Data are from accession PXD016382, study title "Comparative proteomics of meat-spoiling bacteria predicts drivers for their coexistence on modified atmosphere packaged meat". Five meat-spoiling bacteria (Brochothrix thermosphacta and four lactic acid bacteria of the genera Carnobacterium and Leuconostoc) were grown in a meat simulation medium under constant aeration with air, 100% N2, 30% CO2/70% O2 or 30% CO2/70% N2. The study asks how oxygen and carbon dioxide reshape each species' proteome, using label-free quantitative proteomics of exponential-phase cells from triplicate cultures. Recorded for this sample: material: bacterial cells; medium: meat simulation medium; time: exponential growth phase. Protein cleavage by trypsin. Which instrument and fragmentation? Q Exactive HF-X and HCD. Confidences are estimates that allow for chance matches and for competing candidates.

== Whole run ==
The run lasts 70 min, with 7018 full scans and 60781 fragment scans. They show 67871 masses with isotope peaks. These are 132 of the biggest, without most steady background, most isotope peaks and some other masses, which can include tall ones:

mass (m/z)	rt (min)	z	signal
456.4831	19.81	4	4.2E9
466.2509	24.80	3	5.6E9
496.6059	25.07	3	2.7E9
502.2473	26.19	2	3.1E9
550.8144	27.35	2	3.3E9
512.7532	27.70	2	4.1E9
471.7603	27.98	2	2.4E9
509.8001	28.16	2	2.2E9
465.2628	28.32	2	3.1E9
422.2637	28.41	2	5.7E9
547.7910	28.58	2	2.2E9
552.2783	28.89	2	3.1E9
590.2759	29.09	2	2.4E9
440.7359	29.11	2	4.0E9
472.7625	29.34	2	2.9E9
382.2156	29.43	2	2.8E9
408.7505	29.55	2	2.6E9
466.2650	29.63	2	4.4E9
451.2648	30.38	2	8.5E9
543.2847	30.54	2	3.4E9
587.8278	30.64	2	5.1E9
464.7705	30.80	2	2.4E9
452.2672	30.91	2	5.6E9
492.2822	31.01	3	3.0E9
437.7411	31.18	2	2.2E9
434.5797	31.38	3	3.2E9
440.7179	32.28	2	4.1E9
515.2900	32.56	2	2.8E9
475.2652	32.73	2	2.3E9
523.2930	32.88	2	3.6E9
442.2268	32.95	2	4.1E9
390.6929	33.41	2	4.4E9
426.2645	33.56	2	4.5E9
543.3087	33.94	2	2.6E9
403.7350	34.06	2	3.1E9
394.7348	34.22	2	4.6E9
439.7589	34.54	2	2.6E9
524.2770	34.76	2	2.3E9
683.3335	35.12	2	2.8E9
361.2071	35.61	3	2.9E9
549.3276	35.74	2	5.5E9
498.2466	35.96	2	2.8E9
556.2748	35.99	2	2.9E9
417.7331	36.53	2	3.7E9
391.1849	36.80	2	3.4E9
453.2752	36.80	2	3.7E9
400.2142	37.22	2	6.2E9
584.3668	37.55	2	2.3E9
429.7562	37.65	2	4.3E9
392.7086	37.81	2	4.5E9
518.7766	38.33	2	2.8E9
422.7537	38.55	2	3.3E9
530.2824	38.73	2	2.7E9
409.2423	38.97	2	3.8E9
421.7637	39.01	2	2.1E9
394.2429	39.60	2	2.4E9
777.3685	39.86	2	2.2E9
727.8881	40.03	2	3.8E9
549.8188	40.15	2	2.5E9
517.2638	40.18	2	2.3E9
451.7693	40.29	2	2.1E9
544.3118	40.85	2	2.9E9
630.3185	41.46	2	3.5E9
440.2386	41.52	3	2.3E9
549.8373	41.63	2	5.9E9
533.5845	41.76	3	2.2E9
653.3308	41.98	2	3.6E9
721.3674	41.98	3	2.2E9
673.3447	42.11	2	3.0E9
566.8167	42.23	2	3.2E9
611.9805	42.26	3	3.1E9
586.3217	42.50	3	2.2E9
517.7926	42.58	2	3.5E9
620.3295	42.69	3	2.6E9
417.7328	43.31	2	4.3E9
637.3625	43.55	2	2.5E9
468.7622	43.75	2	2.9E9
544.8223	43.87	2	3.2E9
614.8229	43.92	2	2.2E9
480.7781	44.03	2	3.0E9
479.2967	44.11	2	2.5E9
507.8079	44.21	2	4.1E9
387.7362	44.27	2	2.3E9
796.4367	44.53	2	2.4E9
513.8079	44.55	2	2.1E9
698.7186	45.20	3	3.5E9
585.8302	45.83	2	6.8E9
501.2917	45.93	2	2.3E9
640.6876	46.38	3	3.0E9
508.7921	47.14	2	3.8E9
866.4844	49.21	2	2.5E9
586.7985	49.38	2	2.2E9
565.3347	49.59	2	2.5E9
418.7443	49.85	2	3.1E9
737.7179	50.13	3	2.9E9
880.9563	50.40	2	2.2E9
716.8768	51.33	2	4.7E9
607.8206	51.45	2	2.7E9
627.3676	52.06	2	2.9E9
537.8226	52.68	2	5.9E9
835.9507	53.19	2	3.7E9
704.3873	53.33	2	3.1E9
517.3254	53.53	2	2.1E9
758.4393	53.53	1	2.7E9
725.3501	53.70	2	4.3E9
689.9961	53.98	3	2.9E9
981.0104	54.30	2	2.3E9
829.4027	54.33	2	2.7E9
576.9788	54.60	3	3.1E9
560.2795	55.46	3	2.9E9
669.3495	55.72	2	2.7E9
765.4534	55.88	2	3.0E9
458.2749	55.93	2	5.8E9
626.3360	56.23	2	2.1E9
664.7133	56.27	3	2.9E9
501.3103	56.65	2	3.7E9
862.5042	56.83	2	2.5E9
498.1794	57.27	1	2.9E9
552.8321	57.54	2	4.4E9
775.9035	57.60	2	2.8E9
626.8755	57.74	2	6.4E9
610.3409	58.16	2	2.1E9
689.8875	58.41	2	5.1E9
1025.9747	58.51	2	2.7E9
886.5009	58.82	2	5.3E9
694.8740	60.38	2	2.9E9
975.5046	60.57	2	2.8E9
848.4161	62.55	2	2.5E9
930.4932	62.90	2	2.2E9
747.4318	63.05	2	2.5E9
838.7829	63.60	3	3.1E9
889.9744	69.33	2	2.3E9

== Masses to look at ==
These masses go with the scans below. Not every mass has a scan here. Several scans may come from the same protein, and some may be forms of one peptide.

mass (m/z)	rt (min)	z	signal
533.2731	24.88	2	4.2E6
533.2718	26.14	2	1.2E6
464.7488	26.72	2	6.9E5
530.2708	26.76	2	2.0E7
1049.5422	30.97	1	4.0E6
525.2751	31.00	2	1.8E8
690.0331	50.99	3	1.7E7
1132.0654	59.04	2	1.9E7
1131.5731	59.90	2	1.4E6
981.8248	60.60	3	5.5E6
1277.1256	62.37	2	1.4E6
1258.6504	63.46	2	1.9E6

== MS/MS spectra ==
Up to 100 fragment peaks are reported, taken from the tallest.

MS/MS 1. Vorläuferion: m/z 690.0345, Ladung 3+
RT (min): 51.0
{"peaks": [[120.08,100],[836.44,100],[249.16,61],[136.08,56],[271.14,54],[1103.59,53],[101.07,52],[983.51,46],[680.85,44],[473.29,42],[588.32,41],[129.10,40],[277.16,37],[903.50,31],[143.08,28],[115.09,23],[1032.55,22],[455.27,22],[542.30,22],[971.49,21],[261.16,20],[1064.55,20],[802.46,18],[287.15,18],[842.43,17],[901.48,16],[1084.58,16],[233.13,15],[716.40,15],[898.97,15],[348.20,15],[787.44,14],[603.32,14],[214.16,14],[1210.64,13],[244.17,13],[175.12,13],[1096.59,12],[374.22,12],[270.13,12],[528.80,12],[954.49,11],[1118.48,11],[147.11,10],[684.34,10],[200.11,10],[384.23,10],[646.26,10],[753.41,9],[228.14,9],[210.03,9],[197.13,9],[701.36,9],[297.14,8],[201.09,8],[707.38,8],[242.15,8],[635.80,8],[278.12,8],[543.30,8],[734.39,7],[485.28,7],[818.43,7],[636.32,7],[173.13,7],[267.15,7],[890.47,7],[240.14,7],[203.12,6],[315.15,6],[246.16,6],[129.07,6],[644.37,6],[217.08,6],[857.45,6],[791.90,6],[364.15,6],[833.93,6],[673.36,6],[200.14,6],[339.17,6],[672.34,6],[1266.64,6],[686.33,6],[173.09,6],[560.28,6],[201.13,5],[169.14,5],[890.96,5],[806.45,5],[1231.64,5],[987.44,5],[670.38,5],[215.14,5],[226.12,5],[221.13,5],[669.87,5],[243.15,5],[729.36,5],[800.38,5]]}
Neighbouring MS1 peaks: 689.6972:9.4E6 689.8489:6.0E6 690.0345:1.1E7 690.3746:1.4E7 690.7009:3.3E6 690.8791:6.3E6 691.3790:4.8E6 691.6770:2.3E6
First choice: AAQLVDEKNLFFTDVQAR selected as M+3, probability 90%
Peak identities: Q immonium at 101.07, a2 at 115.09, F immonium at 120.08, b2 at 143.08, y1 at 175.12, a3 at 243.15, y2 at 246.16, b3 at 271.14, int(FTD) at 364.15, y3 at 374.22, b4 at 384.23, y4 at 473.29, int(EKNL) at 485.28, y5 at 588.32, y11^2+ at 669.87, y11^2+ 13C at 670.38, y6-NH3 at 672.34, y12^2+ at 734.39, y13^2+ at 791.90, y7-H2O at 818.43, y7 at 836.44, y8 at 983.51, y9 at 1096.59, y10 at 1210.64

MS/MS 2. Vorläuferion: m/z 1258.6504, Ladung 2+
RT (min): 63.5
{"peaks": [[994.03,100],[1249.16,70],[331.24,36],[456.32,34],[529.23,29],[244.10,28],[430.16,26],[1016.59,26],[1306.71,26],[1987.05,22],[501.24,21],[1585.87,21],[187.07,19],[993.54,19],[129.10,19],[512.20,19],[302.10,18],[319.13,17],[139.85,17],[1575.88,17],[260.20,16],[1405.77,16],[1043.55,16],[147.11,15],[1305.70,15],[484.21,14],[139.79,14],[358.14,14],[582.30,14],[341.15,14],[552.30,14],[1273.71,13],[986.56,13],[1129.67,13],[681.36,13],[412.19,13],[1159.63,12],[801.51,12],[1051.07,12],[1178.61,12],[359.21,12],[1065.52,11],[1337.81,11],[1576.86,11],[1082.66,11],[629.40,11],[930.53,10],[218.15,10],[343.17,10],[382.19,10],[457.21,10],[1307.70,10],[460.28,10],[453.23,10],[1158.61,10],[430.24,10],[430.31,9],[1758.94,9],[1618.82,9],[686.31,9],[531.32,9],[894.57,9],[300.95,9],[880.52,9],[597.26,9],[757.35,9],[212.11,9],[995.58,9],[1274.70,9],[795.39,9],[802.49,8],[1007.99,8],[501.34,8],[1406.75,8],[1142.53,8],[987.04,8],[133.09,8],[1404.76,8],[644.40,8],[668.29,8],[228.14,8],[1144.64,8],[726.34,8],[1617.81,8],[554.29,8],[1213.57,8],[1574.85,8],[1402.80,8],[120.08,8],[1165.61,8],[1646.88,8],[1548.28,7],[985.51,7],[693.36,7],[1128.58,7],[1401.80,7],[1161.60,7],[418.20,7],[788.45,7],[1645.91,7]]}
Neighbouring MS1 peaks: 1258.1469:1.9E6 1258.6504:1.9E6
First choice: GEDQVPN[Deamidated]EAGLVFYDHVLAELAK selected as M+1, probability 60%; GEDQVPNEAGLVFYDHVLAELAK selected as M+2, probability 30%
Peak identities under the best match: F immonium at 120.08, y1-H2O at 129.10, y1 at 147.11, b2 at 187.07, y2 at 218.15, b3 at 302.10, y3 at 331.24, int(DQV) at 343.17, b4 at 430.16, y4 at 460.28, a5 at 501.24, b5-NH3 at 512.20, b5 at 529.23, y5 at 531.32, y6 at 644.40, y8 at 880.52, y18-NH3^2+ at 985.51, y18^2+ at 994.03, y9 at 995.58, y19^2+ at 1043.55, y10 at 1158.61, y11 at 1305.70, y11 13C at 1306.71, y12 at 1404.76, y12 13C at 1405.77, y14 at 1574.85, y15 at 1645.91, y18 at 1987.05

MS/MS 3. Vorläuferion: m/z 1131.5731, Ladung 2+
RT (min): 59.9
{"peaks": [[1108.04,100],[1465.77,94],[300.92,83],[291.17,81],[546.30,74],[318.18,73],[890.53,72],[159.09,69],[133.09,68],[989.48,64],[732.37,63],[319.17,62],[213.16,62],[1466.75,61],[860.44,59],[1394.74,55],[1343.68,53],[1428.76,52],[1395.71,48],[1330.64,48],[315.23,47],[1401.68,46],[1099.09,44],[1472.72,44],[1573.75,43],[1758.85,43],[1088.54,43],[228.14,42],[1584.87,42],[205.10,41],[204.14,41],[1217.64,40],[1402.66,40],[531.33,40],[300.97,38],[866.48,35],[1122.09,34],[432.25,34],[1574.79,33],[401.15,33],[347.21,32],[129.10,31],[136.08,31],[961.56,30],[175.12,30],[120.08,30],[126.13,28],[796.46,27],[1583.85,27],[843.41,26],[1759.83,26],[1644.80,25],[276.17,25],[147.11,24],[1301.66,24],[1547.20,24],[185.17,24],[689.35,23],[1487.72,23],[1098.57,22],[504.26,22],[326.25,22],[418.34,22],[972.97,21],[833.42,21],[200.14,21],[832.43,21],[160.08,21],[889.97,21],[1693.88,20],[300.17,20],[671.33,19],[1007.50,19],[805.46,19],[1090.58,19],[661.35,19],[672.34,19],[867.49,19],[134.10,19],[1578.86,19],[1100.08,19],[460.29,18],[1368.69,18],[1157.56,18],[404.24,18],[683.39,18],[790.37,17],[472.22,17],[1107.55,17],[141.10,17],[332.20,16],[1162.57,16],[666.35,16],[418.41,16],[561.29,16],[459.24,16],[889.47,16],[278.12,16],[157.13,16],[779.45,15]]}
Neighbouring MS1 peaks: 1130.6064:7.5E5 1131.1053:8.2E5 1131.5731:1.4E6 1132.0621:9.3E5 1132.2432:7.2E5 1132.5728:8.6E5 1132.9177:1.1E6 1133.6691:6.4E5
First choice: GFLWGGATAANQVEGAWNIDGK, probability 90%
Peak identities: F immonium at 120.08, y1-H2O at 129.10, y1 at 147.11, W immonium at 159.09, y2 at 204.14, b2 at 205.10, b3-H2O at 300.17, b3 at 318.18, y3 at 319.17, y4 at 432.25, b4 at 504.26, y5 at 546.30, b5 at 561.29, a7 at 661.35, b7-H2O at 671.33, b7 at 689.35, y6 at 732.37, b8 at 790.37, b9-H2O at 843.41, y8 at 860.44, y19^2+ at 972.97, y9 at 989.48, y10 at 1088.54, b12-NH3 at 1157.56, y12 at 1330.64, y13 at 1401.68, b14 at 1402.66, y14 at 1472.72, y15 at 1573.75, y16 at 1644.80, y18 at 1758.85
Further peaks fit a co-eluting peptide: VLIDQNIAGDNFAPYVAIATR, charge 2, m/z 1131.12; its peaks: y1 at 175.12, b2 at 213.16, b3 at 326.25, y3 at 347.21, y4 at 460.29, y5 at 531.33, b7 at 796.46, b8 at 867.49, y9 at 961.56

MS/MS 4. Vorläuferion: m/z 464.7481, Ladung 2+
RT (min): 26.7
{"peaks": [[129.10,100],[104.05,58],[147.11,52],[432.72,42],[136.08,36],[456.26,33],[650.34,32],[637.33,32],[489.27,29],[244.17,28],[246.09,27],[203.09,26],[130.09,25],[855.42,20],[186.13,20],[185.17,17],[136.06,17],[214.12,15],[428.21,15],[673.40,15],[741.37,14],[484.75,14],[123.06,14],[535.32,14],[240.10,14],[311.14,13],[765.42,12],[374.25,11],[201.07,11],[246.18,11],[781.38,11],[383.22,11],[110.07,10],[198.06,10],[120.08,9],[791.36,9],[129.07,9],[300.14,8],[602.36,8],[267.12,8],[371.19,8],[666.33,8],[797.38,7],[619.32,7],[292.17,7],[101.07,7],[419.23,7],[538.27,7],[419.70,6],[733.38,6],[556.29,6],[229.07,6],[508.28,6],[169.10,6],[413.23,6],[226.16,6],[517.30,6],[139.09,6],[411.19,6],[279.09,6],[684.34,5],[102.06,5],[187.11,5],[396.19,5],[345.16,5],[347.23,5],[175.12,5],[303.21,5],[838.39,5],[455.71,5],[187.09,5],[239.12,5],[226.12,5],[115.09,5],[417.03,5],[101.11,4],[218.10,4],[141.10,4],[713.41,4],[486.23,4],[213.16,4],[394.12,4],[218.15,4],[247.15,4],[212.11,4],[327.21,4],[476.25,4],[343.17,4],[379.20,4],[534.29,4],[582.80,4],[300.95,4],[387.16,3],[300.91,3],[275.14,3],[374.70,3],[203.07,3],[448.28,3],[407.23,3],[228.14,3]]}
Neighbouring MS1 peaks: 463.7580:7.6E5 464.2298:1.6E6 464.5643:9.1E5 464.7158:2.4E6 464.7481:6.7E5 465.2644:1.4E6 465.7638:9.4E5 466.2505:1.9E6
First choice: YKETYPK, probability 99%
Peak identities: K immonium at 101.11, E immonium at 102.06, y1-H2O at 129.10, y1-NH3 at 130.09, Y immonium at 136.08, y1 at 147.11, y2-H2O at 226.16, y2 at 244.17, b2-NH3 at 275.14, b2 at 292.17, b5^2+ at 343.17, y6-NH3^2+ at 374.70, y6^2+ at 383.22, y3 at 407.23, y4 at 508.28, y5-H2O at 619.32, y5 at 637.33, y6 at 765.42
Further peaks fit a co-eluting peptide: MM[Oxidation]DSTTVK, charge 2, m/z 464.72; its peaks: y2 at 246.18, b2 at 279.09, y3 at 347.23, b3 at 394.12, y4 at 448.28, y5 at 535.32, y6 at 650.34, y7 at 797.38

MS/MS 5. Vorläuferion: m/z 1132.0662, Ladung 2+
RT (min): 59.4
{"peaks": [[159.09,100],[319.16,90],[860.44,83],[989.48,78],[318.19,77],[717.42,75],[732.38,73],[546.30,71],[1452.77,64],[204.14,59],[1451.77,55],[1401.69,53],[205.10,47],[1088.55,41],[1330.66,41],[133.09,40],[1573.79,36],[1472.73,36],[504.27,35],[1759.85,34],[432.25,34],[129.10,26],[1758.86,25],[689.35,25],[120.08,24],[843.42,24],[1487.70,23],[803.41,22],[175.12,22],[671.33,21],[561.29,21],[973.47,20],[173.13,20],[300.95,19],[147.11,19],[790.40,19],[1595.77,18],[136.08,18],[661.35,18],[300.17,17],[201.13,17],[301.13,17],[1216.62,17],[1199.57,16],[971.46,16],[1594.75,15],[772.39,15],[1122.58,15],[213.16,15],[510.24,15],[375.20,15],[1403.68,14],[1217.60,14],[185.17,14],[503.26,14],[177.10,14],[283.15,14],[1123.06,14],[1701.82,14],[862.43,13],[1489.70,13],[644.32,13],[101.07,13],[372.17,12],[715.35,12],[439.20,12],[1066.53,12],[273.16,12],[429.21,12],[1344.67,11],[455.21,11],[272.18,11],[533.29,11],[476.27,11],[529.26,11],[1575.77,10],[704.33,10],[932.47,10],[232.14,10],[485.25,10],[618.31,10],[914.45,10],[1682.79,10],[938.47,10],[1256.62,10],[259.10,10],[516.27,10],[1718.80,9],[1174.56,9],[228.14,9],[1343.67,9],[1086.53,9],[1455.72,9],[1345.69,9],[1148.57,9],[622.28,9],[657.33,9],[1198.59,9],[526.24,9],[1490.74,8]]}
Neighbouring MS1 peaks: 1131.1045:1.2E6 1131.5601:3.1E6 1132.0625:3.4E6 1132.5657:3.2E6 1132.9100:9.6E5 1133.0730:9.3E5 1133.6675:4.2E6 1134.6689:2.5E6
First choice: GFLWGGATAANQVEGAWNIDGK selected as M+1, probability 99%
Peak identities: Q immonium at 101.07, F immonium at 120.08, y1-H2O at 129.10, y1 at 147.11, W immonium at 159.09, a2 at 177.10, y2 at 204.14, b2 at 205.10, int(QV) at 228.14, b3-H2O at 300.17, b3 at 318.19, y3 at 319.16, int(AWN) at 372.17, y4 at 432.25, a4 at 476.27, b4 at 504.27, y5-NH3 at 529.26, a5 at 533.29, y5 at 546.30, b5 at 561.29, b6 at 618.31, a7 at 661.35, b7-H2O at 671.33, b7 at 689.35, y6-NH3 at 715.35, y6 at 732.38, b8-H2O at 772.39, b8 at 790.40, y7 at 803.41, b9-H2O at 843.42, y8 at 860.44, b10-H2O at 914.45, b10 at 932.47, y9-H2O at 971.46, y9 at 989.48, y10 at 1088.55, precursor-H2O^2+ at 1122.58, precursor-NH3^2+ at 1123.06, b12 at 1174.56, y11-H2O at 1198.59, y11-NH3 at 1199.57, y11 at 1216.62, b13-NH3 at 1256.62, y12 at 1330.66, y13 at 1401.69, y14-NH3 at 1455.72, y14 at 1472.73, y15 at 1573.79, y17 at 1701.82, y18 at 1758.86, y18 13C at 1759.85

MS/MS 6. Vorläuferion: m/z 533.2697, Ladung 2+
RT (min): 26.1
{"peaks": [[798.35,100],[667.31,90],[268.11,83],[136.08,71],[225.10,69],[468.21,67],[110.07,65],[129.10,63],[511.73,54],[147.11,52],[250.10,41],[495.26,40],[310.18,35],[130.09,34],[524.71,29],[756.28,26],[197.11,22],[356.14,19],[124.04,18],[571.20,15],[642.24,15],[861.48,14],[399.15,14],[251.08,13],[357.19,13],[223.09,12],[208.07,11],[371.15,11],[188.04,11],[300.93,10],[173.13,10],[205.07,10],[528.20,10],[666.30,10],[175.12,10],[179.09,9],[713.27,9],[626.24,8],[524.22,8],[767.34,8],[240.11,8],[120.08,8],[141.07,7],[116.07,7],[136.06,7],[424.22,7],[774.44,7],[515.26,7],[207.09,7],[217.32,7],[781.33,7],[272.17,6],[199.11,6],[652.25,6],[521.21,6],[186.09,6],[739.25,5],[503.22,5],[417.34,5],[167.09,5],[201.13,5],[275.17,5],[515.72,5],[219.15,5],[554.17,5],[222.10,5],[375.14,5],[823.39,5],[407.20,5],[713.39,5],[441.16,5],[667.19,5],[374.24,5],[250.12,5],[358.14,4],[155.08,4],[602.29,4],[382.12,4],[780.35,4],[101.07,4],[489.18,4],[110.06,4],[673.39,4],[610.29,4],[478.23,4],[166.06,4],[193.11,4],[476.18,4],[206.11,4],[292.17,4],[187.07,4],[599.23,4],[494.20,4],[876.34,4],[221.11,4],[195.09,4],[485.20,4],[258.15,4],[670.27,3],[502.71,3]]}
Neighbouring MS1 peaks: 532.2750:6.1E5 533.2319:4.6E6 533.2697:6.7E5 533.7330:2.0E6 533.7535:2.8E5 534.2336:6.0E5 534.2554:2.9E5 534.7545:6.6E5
First choice: GM[Oxidation]STAEVVQK, probability 90%
Peak identities: Q immonium at 101.07, y1-H2O at 129.10, y1-NH3 at 130.09, b2-CH4SO at 141.07, y1 at 147.11, b2 at 205.07, y2-NH3 at 258.15, y2 at 275.17, y3 at 374.24, b4-H2O at 375.14, y6 at 673.39, y7 at 774.44, y8 at 861.48

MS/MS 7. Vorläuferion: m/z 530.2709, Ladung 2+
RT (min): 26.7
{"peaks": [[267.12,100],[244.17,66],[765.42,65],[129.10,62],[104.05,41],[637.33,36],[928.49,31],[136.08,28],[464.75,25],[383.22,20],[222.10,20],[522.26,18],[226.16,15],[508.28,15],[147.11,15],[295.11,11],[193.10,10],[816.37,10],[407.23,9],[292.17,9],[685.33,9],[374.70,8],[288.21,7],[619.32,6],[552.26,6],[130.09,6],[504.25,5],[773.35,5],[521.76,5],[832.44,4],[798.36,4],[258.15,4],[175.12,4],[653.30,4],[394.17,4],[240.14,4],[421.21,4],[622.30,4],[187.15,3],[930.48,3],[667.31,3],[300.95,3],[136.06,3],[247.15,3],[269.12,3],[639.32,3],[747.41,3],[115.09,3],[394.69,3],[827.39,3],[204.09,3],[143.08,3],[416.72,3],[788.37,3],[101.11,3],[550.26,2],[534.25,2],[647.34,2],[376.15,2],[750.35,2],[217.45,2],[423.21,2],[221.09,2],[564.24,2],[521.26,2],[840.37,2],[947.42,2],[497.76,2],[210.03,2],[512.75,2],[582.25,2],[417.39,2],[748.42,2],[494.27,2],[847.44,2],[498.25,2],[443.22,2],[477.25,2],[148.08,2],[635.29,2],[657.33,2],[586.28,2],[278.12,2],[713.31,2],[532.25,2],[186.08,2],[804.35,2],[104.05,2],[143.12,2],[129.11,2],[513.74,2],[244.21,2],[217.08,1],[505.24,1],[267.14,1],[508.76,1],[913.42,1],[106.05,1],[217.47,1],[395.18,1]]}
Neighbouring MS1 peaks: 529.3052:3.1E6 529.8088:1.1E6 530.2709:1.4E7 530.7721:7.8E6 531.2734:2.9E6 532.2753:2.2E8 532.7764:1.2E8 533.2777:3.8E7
Compared with scan 4, this peptide measures about 131.05 Da heavier. Shared peaks include scan 4's y1, y2, y3, y4, y5, y6 and y6^2+. Shifted by that mass: scan 4's b2 to 423.21 (b3 here).
First choice: MYKETYPK, probability 99%
Peak identities: K immonium at 101.11, M immonium at 104.05, y1-H2O at 129.10, y1-NH3 at 130.09, Y immonium at 136.08, y1 at 147.11, y2-H2O at 226.16, int(KE-H2O) at 240.14, y2 at 244.17, int(KE) at 258.15, a2 at 267.12, int(YK) at 292.17, b2 at 295.11, y6-NH3^2+ at 374.70, int(ETY-H2O) at 376.15, y6^2+ at 383.22, int(ETY) at 394.17, y3 at 407.23, int(YKE) at 421.21, b3 at 423.21, y7^2+ at 464.75, y4 at 508.28, precursor-H2O^2+ at 521.26, int(YKET) at 522.26, b4-H2O at 534.25, b4 at 552.26, y5-H2O at 619.32, b5-H2O at 635.29, y5 at 637.33, b5 at 653.30, y6-H2O at 747.41, y6 at 765.42, b6-H2O at 798.36, b6 at 816.37, b7 at 913.42, y7 at 928.49

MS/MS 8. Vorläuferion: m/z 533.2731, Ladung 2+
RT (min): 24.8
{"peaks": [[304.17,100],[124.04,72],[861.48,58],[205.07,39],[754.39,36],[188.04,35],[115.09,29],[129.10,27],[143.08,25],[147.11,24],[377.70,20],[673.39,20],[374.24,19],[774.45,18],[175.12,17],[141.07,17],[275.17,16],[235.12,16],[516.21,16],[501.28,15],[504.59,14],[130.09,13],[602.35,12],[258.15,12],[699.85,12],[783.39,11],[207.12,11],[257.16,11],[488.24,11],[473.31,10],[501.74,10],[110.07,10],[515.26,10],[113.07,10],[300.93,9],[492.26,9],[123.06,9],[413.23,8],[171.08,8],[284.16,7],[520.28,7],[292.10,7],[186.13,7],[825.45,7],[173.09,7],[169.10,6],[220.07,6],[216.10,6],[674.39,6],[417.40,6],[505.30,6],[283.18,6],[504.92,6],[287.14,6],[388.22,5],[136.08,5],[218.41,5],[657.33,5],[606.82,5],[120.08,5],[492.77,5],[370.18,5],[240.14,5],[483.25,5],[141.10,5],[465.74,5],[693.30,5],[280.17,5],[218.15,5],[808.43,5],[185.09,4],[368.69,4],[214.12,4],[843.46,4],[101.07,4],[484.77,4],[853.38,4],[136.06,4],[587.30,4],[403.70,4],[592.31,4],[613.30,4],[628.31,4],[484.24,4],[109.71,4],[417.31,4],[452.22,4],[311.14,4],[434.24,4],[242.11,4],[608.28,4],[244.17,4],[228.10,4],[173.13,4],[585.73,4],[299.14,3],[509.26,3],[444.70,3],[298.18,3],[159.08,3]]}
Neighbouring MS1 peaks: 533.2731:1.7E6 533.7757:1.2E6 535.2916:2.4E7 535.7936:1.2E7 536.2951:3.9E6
Same precursor as scan 6. Recurring here: scan 6's b2, y1, y2, y3, y6, y7 and y8.
First choice: GM[Oxidation]STAEVVQK, probability 99%
Peak identities: Q immonium at 101.07, y1-H2O at 129.10, y1-NH3 at 130.09, b2-CH4SO at 141.07, y1 at 147.11, b2 at 205.07, b3-CH4SO at 228.10, y2-H2O at 257.16, y2-NH3 at 258.15, y2 at 275.17, b3 at 292.10, y3 at 374.24, y4 at 473.31, y5 at 602.35, y6 at 673.39, y7 at 774.45, y8-H2O at 843.46, y8 at 861.48

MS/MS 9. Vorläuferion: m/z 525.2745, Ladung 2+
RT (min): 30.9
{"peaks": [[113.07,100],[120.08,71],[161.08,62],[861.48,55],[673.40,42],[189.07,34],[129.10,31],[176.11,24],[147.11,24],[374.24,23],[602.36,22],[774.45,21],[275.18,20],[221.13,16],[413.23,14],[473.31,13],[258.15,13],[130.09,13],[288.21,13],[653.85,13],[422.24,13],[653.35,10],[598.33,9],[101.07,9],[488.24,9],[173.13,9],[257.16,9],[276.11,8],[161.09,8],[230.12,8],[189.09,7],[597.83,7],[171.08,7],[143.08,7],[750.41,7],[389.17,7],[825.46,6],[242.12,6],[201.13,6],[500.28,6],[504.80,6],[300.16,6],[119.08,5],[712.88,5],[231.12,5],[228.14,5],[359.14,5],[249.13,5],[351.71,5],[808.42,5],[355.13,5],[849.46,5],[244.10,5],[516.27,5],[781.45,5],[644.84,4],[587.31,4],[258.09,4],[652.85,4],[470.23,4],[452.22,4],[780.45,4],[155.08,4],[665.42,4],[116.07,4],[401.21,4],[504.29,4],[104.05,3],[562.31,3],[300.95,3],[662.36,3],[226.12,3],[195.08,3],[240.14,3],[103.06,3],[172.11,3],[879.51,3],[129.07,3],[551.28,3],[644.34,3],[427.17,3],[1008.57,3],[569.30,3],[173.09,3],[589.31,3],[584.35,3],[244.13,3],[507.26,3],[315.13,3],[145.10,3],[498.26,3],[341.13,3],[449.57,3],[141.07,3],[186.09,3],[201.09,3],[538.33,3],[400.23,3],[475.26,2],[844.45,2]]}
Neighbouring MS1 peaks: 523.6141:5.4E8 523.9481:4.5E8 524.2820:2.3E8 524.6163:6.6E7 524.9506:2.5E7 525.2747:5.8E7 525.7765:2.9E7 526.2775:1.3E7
Against scan 6, this peptide measures about 15.99 Da lighter. Shared peaks include that scan's y1, y2, y3, y6, y7 and y8. Shifted by that mass: scan 6's b2 to 189.07.
First choice: GMSTAEVVQK, probability 99%
Peak identities: Q immonium at 101.07, M immonium at 104.05, y1-H2O at 129.10, y1-NH3 at 130.09, y1 at 147.11, a2 at 161.08, b2 at 189.07, y2-H2O at 257.16, b3-H2O at 258.09, y2-NH3 at 258.15, y2 at 275.18, b3 at 276.11, int(AEV) at 300.16, b4-H2O at 359.14, y3 at 374.24, int(STAE) at 389.17, int(TAEV) at 401.21, y8-H2O^2+ at 422.24, y4 at 473.31, precursor-H2O^2+ at 516.27, y5-H2O at 584.35, y5 at 602.36, y6 at 673.40, y7 at 774.45, y8-NH3 at 844.45, y8 at 861.48

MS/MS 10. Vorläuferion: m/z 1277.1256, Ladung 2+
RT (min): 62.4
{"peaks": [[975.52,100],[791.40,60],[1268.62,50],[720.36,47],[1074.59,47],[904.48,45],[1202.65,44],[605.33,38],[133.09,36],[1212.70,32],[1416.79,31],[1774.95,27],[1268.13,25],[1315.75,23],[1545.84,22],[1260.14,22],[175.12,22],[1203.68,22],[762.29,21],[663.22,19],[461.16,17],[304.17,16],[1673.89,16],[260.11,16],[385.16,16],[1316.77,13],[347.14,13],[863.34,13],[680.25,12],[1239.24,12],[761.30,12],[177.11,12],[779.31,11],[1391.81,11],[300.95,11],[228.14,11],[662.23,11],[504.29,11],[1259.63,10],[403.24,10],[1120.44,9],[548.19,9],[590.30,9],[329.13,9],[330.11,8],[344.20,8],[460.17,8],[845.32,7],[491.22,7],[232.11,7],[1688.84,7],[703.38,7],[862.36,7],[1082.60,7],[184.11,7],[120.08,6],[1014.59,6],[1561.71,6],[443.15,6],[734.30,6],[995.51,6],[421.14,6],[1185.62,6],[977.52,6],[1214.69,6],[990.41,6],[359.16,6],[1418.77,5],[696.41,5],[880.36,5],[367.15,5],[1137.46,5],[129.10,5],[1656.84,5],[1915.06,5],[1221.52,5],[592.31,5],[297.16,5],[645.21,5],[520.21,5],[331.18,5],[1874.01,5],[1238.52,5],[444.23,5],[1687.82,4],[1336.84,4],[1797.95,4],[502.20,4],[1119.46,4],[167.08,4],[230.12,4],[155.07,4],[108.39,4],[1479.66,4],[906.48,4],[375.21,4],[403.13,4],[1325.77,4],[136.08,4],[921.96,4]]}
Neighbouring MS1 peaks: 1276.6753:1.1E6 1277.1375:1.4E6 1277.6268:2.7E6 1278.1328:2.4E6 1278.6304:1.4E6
First choice: QMSMSDVTQETLQVALADTTVER, probability 99%
Peak identities: y1 at 175.12, int(QV) at 228.14, int(TQ) at 230.12, a2 at 232.11, b2 at 260.11, y2 at 304.17, b3-H2O at 329.13, b3-NH3 at 330.11, b3 at 347.14, int(TQE) at 359.16, y3 at 403.24, int(SMSD) at 421.14, b4-H2O at 460.17, b4-NH3 at 461.16, y4 at 504.29, b5-NH3 at 548.19, y5 at 605.33, b6-H2O at 662.23, b6-NH3 at 663.22, b6 at 680.25, y6 at 720.36, b7-H2O at 761.30, b7-NH3 at 762.29, b7 at 779.31, y7 at 791.40, b8-H2O at 862.36, b8-NH3 at 863.34, b8 at 880.36, y8 at 904.48, y9 at 975.52, b9-H2O at 990.41, y10 at 1074.59, b10-H2O at 1119.46, b10-NH3 at 1120.44, b10 at 1137.46, y11-NH3 at 1185.62, y11 at 1202.65, b11 at 1238.52, precursor-H2O^2+ at 1268.13, precursor-NH3^2+ at 1268.62, y12 at 1315.75, y13 at 1416.79, b13 at 1479.66, y14 at 1545.84, b14-NH3 at 1561.71, y15 at 1673.89, y16 at 1774.95, y17 at 1874.01

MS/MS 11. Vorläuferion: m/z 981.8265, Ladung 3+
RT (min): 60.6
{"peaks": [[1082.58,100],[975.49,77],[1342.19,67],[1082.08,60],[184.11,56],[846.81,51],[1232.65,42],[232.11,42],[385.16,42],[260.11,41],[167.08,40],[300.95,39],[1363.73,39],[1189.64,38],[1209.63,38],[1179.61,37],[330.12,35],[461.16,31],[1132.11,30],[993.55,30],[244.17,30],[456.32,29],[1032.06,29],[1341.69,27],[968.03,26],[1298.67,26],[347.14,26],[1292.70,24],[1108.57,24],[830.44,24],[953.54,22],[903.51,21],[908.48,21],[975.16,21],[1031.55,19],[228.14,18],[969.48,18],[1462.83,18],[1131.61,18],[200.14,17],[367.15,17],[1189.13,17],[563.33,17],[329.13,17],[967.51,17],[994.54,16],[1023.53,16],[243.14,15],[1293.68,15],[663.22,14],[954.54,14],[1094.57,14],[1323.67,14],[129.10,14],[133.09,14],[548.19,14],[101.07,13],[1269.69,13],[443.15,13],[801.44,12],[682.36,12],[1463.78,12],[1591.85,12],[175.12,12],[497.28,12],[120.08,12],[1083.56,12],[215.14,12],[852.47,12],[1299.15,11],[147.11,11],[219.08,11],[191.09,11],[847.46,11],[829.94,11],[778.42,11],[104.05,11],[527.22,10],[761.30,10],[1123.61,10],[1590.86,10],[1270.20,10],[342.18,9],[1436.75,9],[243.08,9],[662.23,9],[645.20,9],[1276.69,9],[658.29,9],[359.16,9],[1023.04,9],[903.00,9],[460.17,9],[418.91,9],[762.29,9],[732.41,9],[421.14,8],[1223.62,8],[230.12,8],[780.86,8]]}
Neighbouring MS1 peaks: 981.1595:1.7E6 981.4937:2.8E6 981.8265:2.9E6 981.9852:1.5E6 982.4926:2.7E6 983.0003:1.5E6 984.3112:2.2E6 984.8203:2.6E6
First choice: QMSMSDVTQETLQVALADTTVERYPK selected as M+2, probability 99%
Peak identities: a1 at 101.07, M immonium at 104.05, y1-H2O at 129.10, y1 at 147.11, a2 at 232.11, b2-NH3 at 243.08, y2 at 244.17, b2 at 260.11, b3-H2O at 329.13, b3-NH3 at 330.12, b3 at 347.14, int(TQE) at 359.16, int(SMSD) at 421.14, b4-H2O at 460.17, b4-NH3 at 461.16, y8^2+ at 497.28, b5-NH3 at 548.19, y4 at 563.33, b6-H2O at 662.23, b6-NH3 at 663.22, y12^2+ at 682.36, b7-H2O at 761.30, b7-NH3 at 762.29, y15^2+ at 852.47, y16^2+ at 903.00, y16^2+ 13C at 903.51, y17^2+ at 967.51, precursor-H2O^3+ at 975.16, precursor-NH3^3+ at 975.49, y8 at 993.55, y18-NH3^2+ at 1023.04, y18-NH3^2+ 13C at 1023.53, y18^2+ at 1031.55, y18^2+ 13C at 1032.06, y19^2+ at 1082.08, y19^2+ 13C at 1082.58, y9 at 1108.57, y20^2+ at 1131.61, y20^2+ 13C at 1132.11, y10 at 1179.61, y21^2+ at 1189.13, y21^2+ 13C at 1189.64, y22-H2O^2+ at 1223.62, y22^2+ at 1232.65, y11 at 1292.70, y24^2+ at 1341.69, y24^2+ 13C at 1342.19, y12 at 1363.73, y13 at 1462.83, y14 at 1590.86, y14 13C at 1591.85

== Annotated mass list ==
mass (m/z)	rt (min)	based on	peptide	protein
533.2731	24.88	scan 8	GM[Oxidation]STAEVVQK	Glycoside hydrolase family 1 protein (A0ABS7V1M9)
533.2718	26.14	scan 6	GM[Oxidation]STAEVVQK	Glycoside hydrolase family 1 protein (A0ABS7V1M9)
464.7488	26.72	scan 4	YKETYPK	Glycoside hydrolase family 1 protein (A0ABS7V1M9)
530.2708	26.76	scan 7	MYKETYPK	Glycoside hydrolase family 1 protein (A0ABS7V1M9)
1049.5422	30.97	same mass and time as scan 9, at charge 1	GMSTAEVVQK	Glycoside hydrolase family 1 protein (A0ABS7V1M9)
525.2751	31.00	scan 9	GMSTAEVVQK	Glycoside hydrolase family 1 protein (A0ABS7V1M9)
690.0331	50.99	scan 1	AAQLVDEKNLFFTDVQAR selected as M+3	a variant or close relative of Glycoside hydrolase family 1 protein (A0ABS7V1M9)
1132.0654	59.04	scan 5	GFLWGGATAANQVEGAWNIDGK selected as M+1	Glycoside hydrolase family 1 protein (A0ABS7V1M9)
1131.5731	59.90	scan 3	GFLWGGATAANQVEGAWNIDGK	Glycoside hydrolase family 1 protein (A0ABS7V1M9)
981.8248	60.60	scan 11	QMSMSDVTQETLQVALADTTVERYPK selected as M+2	Glycoside hydrolase family 1 protein (A0ABS7V1M9)
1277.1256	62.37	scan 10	QMSMSDVTQETLQVALADTTVER	Glycoside hydrolase family 1 protein (A0ABS7V1M9)
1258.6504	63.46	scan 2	GEDQVPN[Deamidated]EAGLVFYDHVLAELAK selected as M+1 (uncertain)	Glycoside hydrolase family 1 protein (A0ABS7V1M9)

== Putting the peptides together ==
- Scans 1, 2, 3, 4, 5, 6, 7, 8, 9, 10 and 11: 8 peptides of Glycoside hydrolase family 1 protein (KIJ07_00780, A0ABS7V1M9) or of its close relatives.